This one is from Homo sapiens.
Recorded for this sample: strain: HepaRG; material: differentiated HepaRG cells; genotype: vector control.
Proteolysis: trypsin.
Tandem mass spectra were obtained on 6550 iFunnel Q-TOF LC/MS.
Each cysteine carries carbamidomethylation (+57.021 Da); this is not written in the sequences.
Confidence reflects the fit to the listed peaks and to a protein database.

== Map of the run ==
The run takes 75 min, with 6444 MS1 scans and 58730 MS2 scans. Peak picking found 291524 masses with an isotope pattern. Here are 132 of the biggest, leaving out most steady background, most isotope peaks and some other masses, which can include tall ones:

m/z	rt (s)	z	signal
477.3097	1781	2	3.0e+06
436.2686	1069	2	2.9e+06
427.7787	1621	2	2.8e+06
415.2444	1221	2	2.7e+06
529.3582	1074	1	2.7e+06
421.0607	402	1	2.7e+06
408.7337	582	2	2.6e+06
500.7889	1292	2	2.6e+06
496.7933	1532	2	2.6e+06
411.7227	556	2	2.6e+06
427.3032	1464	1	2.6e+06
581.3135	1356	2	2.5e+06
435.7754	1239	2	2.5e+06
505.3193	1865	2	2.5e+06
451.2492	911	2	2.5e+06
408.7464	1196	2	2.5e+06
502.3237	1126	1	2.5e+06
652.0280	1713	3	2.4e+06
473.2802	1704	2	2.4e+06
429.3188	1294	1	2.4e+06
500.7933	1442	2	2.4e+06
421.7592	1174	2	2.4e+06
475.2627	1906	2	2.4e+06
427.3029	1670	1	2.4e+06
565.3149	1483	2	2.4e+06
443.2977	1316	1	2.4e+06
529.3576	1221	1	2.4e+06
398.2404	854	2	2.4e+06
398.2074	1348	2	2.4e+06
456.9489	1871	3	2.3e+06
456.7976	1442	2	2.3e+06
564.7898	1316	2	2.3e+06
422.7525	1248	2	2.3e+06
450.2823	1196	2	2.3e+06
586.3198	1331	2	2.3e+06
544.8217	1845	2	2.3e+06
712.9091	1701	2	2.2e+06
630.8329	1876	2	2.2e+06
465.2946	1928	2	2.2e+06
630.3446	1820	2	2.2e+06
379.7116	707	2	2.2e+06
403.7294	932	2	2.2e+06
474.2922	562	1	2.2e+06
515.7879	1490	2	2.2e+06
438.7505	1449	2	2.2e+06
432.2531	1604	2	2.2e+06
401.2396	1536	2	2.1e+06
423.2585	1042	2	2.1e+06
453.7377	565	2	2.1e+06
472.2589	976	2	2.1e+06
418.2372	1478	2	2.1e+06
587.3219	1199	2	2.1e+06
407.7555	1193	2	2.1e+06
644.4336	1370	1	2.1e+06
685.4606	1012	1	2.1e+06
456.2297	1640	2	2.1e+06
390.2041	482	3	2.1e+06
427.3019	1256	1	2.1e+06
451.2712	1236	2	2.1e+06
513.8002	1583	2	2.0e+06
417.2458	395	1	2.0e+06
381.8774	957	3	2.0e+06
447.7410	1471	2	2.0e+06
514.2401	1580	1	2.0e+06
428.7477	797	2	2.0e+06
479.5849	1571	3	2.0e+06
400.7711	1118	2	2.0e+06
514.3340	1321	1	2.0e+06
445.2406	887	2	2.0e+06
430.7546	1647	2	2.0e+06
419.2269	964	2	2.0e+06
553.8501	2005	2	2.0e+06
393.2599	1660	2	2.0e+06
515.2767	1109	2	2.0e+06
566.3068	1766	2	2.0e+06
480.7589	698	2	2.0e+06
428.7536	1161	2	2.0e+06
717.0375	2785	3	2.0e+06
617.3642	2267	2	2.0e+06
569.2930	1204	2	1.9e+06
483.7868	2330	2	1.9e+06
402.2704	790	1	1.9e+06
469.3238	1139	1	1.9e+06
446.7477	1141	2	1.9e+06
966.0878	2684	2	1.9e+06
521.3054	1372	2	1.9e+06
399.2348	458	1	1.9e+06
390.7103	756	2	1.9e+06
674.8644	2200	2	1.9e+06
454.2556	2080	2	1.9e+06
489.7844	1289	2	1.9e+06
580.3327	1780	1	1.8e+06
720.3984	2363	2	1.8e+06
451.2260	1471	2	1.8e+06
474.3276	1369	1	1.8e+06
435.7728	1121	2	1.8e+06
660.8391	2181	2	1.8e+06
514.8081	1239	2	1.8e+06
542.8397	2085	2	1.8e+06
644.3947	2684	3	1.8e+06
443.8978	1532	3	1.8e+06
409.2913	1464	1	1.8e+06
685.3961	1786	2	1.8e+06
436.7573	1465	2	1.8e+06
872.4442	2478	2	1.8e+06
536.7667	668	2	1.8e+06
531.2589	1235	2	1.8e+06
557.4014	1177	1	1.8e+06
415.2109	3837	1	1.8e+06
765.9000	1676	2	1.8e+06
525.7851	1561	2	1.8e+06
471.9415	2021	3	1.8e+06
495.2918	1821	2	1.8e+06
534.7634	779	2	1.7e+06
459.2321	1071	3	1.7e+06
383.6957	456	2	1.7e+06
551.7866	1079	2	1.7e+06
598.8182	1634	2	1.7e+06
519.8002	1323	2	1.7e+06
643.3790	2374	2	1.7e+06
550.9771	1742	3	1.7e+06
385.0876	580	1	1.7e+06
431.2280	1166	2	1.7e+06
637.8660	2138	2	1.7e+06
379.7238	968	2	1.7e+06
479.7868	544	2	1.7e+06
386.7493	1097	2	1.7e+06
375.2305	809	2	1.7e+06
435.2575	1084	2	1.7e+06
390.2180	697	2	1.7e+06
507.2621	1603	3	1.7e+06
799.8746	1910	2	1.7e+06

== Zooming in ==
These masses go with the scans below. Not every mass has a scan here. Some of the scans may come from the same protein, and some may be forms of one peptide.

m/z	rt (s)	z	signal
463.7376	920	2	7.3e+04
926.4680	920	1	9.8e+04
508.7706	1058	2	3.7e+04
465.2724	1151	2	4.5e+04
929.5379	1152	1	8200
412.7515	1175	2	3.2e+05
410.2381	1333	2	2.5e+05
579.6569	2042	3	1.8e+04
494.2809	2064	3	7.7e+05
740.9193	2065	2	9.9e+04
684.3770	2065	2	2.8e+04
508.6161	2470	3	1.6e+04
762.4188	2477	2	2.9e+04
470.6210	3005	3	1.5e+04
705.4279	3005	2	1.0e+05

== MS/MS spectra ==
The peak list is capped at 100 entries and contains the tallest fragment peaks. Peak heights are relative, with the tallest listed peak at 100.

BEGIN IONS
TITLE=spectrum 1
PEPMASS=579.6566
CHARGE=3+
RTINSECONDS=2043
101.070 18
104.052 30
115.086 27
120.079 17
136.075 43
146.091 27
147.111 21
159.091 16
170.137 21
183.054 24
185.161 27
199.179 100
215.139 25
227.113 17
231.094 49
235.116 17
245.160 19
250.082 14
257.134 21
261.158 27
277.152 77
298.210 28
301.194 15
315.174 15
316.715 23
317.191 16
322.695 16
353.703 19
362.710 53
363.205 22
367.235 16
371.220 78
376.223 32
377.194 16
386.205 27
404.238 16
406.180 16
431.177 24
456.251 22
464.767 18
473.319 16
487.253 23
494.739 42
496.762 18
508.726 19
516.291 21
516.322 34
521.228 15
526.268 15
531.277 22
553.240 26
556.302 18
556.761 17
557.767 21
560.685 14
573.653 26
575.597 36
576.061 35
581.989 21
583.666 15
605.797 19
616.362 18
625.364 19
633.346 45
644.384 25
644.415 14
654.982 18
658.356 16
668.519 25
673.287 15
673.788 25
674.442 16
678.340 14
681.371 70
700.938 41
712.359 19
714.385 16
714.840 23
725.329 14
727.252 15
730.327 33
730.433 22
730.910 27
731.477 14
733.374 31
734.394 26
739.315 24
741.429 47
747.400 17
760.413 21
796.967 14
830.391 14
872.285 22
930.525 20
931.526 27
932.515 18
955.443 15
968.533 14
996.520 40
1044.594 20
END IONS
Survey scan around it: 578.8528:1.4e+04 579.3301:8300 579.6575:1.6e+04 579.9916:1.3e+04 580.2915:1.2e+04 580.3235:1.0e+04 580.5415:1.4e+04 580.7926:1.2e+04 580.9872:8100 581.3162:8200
Peak annotations: none
Proposed peptide: no reliable match

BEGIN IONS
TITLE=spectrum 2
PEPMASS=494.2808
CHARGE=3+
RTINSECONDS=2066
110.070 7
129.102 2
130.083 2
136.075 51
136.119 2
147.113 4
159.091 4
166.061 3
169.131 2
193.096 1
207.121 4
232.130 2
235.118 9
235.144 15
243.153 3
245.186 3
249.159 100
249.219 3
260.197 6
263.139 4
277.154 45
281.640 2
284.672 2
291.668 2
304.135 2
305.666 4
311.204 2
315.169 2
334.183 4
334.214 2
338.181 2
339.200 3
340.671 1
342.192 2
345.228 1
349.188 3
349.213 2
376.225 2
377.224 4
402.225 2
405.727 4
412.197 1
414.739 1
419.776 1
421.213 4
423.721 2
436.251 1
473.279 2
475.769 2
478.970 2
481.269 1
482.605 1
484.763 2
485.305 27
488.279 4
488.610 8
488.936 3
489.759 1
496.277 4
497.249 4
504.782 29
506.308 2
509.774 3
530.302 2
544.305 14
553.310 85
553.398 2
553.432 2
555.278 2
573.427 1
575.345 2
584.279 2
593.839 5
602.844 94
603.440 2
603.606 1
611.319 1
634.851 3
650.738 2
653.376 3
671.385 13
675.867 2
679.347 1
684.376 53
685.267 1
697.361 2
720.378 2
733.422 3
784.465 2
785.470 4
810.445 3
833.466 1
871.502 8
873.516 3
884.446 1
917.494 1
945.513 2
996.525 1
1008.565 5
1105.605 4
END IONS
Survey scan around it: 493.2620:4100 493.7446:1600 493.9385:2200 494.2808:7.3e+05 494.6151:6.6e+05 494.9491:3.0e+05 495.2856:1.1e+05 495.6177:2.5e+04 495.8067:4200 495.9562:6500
Peak annotations: 110.070 imm. H, 129.102 y1-H2O, 136.075 imm. Y, 147.113 y1, 159.091 imm. W, 207.121 PH-CO internal, 235.118 PH internal, 235.144 YV-CO internal, 243.153 y4²⁺, 249.159 a2, 260.197 y2, 263.139 YV internal, 277.154 b2, 305.666 b5²⁺, 338.181 HSL internal, 339.200 PQI internal, 349.188 b6²⁺, 376.225 b3, 405.727 b7²⁺, 412.197 WPQ internal, 436.251 y7²⁺, 473.279 b4, 485.305 y4, 488.279 parent-H2O³⁺, 488.610 parent-NH3³⁺, 489.759 b8-H2O²⁺, 496.277 y8-NH3²⁺, 497.249 YVPH internal, 504.782 y8²⁺, 544.305 y9-H2O²⁺, 553.310 y9²⁺, 593.839 y10-H2O²⁺, 602.844 y10²⁺, 611.319 b10²⁺, 671.385 y5, 675.867 y11-NH3²⁺, 679.347 b6-H2O, 684.376 y11²⁺, 697.361 b6, 784.465 y6, 810.445 b7, 871.502 y7, 996.525 b8, 1008.565 y8, 1105.605 y9
Proposed peptide: LYVPHSLWPQIK
Confidence in the match: 99%
Source protein: Delta-1-pyrroline-5-carboxylate dehydrogenase, mitochondrial (ALDH4A1, P30038)

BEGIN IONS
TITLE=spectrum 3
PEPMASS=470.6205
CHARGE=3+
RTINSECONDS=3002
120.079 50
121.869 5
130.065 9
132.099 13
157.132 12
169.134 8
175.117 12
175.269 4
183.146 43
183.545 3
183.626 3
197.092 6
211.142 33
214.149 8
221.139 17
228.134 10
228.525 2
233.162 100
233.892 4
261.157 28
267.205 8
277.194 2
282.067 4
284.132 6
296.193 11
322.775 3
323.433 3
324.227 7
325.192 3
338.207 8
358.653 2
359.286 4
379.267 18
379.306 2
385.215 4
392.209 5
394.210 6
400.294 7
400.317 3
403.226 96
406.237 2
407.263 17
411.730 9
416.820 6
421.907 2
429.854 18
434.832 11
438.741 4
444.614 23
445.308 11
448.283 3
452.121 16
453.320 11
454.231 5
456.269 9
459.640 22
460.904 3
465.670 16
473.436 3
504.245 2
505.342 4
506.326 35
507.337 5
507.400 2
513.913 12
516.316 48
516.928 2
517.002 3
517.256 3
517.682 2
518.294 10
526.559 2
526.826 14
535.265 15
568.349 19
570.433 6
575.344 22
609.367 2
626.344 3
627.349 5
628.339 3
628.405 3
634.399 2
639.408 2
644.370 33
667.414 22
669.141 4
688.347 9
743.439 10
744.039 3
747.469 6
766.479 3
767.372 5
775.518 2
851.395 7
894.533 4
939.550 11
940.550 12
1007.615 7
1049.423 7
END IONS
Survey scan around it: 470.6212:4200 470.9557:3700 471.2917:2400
Peak annotations: 120.079 imm. F, 175.117 y1, 183.146 LP-CO internal, 211.142 LP internal, 228.134 VQ internal, 233.162 a2, 261.157 b2, 296.193 PVV internal, 324.227 LPL internal, 385.215 y3-H2O, 403.226 y3, 407.263 PLPV internal, 506.326 PLPVV internal, 516.316 y4, 526.826 y9²⁺, 568.349 b5, 575.344 y10²⁺, 627.349 y5-NH3, 644.370 y5, 667.414 b6, 743.439 y6, 766.479 b7, 894.533 b8, 939.550 y8, 940.550 y8 13C, 1007.615 b9
Proposed peptide: FLPLPVVQLLDR
Confidence in the match: 99%
Source protein: All-trans-retinol 13,14-reductase (RETSAT, Q6NUM9)

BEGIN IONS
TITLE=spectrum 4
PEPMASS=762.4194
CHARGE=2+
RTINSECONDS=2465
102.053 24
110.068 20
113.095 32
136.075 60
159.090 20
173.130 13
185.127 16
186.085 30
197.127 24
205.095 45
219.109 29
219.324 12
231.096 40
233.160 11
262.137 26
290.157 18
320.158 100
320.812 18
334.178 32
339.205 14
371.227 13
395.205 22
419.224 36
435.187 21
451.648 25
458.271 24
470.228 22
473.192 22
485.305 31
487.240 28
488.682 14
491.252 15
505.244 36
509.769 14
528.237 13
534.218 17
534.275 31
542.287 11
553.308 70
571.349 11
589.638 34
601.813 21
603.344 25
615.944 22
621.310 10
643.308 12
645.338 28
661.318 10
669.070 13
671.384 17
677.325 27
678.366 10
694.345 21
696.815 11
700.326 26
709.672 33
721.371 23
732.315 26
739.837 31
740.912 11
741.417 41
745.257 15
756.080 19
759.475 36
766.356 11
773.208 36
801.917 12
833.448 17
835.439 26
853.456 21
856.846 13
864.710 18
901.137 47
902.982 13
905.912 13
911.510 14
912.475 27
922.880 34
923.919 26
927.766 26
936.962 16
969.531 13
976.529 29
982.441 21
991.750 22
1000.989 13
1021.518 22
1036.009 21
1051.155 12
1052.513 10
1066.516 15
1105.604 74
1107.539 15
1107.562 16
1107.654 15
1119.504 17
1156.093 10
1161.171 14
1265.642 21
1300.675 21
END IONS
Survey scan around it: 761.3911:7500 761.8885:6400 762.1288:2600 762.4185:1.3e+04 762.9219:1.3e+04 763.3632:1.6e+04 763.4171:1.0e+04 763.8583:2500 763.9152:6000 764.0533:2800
Peak annotations: none
Proposed peptide: no peptide assigned

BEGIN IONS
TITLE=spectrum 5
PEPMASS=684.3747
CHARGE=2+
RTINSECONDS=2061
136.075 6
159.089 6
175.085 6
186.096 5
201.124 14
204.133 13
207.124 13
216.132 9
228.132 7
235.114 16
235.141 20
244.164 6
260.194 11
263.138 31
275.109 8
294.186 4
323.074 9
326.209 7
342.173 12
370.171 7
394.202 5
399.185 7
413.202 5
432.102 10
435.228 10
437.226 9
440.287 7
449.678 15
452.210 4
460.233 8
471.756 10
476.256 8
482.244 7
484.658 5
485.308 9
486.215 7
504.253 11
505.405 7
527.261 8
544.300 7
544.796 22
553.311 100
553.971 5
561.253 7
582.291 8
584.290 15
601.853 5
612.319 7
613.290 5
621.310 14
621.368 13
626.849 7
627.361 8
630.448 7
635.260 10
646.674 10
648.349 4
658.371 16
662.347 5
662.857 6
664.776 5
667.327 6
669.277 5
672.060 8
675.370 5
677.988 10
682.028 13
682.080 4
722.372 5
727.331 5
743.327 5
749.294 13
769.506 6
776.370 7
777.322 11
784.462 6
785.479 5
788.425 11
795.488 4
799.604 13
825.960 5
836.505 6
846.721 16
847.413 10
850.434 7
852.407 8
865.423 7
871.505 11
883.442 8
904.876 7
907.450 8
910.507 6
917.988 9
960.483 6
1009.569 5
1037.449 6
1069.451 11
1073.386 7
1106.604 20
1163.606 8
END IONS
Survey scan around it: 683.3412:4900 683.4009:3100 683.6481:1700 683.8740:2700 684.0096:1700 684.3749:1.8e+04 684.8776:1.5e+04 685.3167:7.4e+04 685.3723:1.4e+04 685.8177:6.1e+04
Compared with scan 2, the neutral mass is about 113.09 Da lighter. The two peak together, so the shorter may have broken off the longer in the ion source. The peaks in common include scan 2's y2, y4, y6, y7 and y9²⁺. Shifted by that mass: scan 2's b3 to 263.138 (b2 here), b8 to 883.442 (b7 here).
Peak annotations: 136.075 imm. Y, 159.089 imm. W, 235.141 a2, 260.194 y2, 263.138 b2, 485.308 y4, 544.300 y9-H2O²⁺, 544.796 y9-NH3²⁺, 553.311 y9²⁺, 584.290 b5, 621.310 PHSLW internal, 675.370 parent-H2O²⁺, 784.462 y6, 865.423 b7-H2O, 871.505 y7, 883.442 b7
Proposed peptide: YVPHSLWPQIK
Confidence in the match: 95%
Source protein: Delta-1-pyrroline-5-carboxylate dehydrogenase, mitochondrial (ALDH4A1, P30038)

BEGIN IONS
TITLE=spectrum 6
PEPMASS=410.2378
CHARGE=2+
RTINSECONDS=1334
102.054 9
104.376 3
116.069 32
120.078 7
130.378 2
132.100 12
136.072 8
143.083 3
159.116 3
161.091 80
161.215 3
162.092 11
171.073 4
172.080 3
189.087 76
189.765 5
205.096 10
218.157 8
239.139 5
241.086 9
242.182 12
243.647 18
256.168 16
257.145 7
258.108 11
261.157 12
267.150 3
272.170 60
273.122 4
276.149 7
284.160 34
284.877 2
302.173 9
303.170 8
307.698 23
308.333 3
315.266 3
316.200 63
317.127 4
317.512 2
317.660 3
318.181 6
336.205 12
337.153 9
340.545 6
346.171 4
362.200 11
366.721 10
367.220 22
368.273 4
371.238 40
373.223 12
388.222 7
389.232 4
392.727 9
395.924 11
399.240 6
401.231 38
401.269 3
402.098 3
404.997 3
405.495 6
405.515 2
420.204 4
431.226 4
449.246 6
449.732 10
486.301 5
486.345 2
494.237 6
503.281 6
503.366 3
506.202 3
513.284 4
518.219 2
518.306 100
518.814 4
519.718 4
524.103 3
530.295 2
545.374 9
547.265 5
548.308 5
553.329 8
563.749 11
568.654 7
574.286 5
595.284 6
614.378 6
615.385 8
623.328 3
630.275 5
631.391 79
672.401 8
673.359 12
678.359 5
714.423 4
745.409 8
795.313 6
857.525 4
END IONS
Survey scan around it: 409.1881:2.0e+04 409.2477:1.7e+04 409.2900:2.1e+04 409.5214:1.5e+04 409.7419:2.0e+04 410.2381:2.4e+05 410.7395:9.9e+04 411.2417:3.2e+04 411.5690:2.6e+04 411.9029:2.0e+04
Peak annotations: 161.091 a2, 189.087 b2, 261.157 LF internal, 272.170 y2, 284.160 b3-H2O, 302.173 b3, 316.200 y5²⁺, 366.721 y6²⁺, 371.238 y3, 401.231 parent-H2O²⁺, 431.226 b4-H2O, 449.246 b4, 518.306 y4, 530.295 b5-H2O, 548.308 b5, 614.378 y5-NH3, 631.391 y5, 714.423 y6-H2O
Proposed peptide: STLFVPR
Confidence in the match: 98%
Source protein: Xaa-Pro dipeptidase (PEPD, P12955)

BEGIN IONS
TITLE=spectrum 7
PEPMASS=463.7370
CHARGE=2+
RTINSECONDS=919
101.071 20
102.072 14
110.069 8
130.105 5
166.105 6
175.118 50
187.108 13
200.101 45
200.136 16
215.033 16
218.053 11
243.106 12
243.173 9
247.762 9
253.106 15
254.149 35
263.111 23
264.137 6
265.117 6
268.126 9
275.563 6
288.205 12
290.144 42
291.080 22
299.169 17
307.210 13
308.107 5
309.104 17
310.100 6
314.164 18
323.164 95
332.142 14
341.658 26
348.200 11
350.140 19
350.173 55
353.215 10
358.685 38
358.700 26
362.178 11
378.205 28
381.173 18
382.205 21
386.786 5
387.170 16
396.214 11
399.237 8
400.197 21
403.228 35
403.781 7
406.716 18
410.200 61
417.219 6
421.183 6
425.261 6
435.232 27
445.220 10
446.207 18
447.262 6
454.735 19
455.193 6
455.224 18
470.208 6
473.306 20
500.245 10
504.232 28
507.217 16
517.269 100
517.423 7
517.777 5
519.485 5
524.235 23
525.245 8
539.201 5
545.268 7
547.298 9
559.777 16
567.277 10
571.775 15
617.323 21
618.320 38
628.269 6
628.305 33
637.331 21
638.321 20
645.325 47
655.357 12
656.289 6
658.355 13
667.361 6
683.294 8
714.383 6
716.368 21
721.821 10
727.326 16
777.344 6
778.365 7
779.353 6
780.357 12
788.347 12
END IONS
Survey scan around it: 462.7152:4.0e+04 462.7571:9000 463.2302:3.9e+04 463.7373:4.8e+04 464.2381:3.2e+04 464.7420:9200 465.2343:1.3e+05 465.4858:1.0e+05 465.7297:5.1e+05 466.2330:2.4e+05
Peak annotations: 101.071 imm. Q, 175.118 y1, 200.101 AQ internal, 243.106 QN internal, 254.149 a3, 264.137 b3-H2O, 265.117 b3-NH3, 290.144 y2, 299.169 VAQ internal, 314.164 y5-H2O²⁺, 323.164 y5²⁺, 350.173 y6-NH3²⁺, 358.685 y6²⁺, 382.205 a4, 403.228 y3, 410.200 b4, 454.735 parent-H2O²⁺, 455.224 parent-NH3²⁺, 500.245 y4-NH3, 507.217 b5-NH3, 517.269 y4, 524.235 b5, 628.305 y5-NH3, 637.331 b6, 645.325 y5, 716.368 y6
Proposed peptide: (-17.03)-QVAQNLDR
Confidence in the match: 99%
Source protein: Delta-1-pyrroline-5-carboxylate dehydrogenase, mitochondrial (ALDH4A1, P30038)

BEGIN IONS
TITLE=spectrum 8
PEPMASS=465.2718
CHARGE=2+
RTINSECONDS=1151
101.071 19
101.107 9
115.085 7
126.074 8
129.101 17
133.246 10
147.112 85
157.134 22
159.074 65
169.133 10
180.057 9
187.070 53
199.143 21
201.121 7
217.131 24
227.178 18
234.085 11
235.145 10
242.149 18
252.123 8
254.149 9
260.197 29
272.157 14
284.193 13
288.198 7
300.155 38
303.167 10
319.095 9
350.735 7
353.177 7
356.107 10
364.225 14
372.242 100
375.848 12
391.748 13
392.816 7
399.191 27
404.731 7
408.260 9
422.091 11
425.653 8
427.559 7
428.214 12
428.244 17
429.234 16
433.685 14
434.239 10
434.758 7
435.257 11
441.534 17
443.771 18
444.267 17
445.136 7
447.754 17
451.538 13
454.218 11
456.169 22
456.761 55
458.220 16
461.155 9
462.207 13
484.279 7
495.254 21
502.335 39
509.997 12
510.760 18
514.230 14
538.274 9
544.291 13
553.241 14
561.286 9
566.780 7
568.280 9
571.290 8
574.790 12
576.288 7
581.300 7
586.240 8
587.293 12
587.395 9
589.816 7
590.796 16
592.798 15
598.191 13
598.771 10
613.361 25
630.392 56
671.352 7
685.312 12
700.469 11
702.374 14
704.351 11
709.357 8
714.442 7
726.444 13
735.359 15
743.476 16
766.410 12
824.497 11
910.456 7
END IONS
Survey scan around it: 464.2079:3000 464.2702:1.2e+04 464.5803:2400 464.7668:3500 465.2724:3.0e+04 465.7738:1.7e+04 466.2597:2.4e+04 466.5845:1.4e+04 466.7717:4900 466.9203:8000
Peak annotations: 101.071 imm. Q, 101.107 imm. K, 129.101 y1-H2O, 147.112 y1, 159.074 a2, 187.070 b2, 260.197 y2, 272.157 a3, 300.155 b3, 372.242 y6²⁺, 428.214 b4, 456.761 parent-NH3²⁺, 502.335 y4, 581.300 b5-H2O, 613.361 y5-NH3, 630.392 y5, 726.444 y6-NH3, 743.476 y6, 766.410 b7-NH3
Proposed peptide: DALQK(+43.01)ALK
Confidence in the match: 90%
Source protein: Delta-1-pyrroline-5-carboxylate dehydrogenase, mitochondrial (ALDH4A1, P30038)

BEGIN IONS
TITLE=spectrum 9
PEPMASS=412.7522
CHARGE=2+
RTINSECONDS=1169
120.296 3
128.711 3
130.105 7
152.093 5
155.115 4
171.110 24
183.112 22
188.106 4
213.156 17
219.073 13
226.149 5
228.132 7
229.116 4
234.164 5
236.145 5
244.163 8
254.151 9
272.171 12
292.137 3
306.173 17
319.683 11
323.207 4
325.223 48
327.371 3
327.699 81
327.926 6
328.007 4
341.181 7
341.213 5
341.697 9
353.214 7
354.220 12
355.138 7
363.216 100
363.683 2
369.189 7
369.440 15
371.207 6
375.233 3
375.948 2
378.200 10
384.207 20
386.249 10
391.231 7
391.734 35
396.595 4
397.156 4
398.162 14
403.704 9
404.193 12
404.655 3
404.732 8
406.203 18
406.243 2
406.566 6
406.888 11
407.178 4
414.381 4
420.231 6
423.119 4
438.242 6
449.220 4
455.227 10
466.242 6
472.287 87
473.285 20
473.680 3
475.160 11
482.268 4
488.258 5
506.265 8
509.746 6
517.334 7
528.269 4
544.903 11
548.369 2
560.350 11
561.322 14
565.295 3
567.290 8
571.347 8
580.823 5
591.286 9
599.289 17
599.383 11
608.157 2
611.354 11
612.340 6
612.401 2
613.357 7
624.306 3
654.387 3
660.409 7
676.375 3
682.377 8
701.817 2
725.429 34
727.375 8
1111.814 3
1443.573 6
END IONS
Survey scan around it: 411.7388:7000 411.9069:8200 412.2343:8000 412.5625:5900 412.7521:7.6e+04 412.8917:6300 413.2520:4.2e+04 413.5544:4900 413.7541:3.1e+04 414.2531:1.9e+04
Peak annotations: none
Proposed peptide: not identified

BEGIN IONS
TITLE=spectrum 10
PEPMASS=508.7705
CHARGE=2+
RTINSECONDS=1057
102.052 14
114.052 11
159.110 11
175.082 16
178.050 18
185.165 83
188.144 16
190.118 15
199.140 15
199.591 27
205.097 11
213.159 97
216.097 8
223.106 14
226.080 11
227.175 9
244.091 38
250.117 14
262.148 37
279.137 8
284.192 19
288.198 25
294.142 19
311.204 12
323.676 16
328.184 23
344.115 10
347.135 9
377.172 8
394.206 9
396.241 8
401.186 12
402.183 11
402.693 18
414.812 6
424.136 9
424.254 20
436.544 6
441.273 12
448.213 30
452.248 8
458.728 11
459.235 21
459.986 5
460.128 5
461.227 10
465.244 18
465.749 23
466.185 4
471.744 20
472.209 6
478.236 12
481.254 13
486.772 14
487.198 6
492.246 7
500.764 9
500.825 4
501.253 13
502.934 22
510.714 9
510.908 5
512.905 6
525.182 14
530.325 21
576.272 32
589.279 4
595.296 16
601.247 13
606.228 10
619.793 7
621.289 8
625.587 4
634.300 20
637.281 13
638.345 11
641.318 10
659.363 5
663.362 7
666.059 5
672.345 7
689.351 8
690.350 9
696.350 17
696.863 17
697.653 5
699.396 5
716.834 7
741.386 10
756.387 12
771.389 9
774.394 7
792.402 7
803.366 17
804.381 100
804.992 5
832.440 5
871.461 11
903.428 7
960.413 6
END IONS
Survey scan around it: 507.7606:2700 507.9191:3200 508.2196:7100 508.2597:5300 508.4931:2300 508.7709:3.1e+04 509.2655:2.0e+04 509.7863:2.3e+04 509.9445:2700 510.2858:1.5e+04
Peak annotations: 185.165 a2, 213.159 b2, 216.097 y4-NH3²⁺, 262.148 y2, 328.184 b3, 377.172 y3, 402.693 y7²⁺, 441.273 b4, 448.213 y4, 459.235 y8²⁺, 576.272 y5, 689.351 y6, 804.381 y7
Proposed peptide: VLDLQADSR
Confidence in the match: 99%
Source protein: Endoplasmic reticulum transmembrane helix translocase (ATP13A1, Q9HD20)

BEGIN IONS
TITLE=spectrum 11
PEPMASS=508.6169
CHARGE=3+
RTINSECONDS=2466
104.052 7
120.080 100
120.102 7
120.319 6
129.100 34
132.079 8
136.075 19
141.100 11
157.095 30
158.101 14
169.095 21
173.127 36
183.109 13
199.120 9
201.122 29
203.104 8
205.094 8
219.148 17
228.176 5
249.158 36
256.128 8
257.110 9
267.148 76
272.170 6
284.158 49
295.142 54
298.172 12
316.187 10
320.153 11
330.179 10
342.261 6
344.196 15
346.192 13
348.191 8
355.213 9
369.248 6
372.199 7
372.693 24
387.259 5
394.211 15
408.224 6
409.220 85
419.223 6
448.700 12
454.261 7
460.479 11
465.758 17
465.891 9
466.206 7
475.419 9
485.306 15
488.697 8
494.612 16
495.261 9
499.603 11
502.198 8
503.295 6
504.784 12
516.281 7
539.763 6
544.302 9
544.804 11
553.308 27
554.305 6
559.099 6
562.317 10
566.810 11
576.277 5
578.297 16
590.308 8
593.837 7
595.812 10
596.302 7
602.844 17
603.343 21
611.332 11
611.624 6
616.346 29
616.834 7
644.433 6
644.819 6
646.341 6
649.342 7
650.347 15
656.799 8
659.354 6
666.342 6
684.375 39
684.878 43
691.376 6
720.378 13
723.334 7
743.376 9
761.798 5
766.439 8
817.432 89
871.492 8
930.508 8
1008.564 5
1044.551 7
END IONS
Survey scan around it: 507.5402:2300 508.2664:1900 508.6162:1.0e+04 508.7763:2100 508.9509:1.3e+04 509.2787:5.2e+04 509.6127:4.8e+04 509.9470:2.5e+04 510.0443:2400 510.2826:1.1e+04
Compared with scan 2, this peptide measures about 43.01 Da heavier. Recurring here: that scan's y4, y7, y8, y8²⁺, y9²⁺, y10²⁺ and y11²⁺. Moved by the same mass: that scan's b3 to 419.223, b4 to 516.281.
Peak annotations: 129.100 a1, 136.075 imm. Y, 157.095 b1, 419.223 b3, 485.306 y4, 504.784 y8²⁺, 516.281 b4, 544.302 y9-H2O²⁺, 544.804 y9-NH3²⁺, 553.308 y9²⁺, 593.837 y10-H2O²⁺, 602.844 y10²⁺, 603.343 y10²⁺ 13C, 684.375 y11²⁺, 684.878 y11²⁺ 13C, 871.492 y7, 1008.564 y8
Proposed peptide: (+43.01)-LYVPHSLWPQIK
Confidence in the match: 90%
Source protein: Delta-1-pyrroline-5-carboxylate dehydrogenase, mitochondrial (ALDH4A1, P30038)

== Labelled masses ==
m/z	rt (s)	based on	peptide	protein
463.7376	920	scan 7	(-17.03)-QVAQNLDR	ALDH4A1
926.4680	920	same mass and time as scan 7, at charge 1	(-17.03)-QVAQNLDR	ALDH4A1
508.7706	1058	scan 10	VLDLQADSR	ATP13A1
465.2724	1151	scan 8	DALQK(+43.01)ALK	ALDH4A1
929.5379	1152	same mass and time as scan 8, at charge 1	DALQK(+43.01)ALK	ALDH4A1
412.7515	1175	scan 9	unlabelled	-
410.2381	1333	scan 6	STLFVPR	PEPD
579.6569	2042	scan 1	unlabelled	-
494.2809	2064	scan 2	LYVPHSLWPQIK	ALDH4A1
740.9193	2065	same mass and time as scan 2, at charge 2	LYVPHSLWPQIK	ALDH4A1
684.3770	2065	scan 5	YVPHSLWPQIK	ALDH4A1
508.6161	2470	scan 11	(+43.01)-LYVPHSLWPQIK	ALDH4A1
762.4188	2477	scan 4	unlabelled	-
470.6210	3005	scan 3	FLPLPVVQLLDR	RETSAT
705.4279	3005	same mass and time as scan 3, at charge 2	FLPLPVVQLLDR	RETSAT

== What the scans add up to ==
- Scans 2, 5, 7, 8 and 11: 4 peptides of Delta-1-pyrroline-5-carboxylate dehydrogenase, mitochondrial (ALDH4A1, P30038). These scans cover residues 48-55, 297-304 and 354-365 of its 563 residues.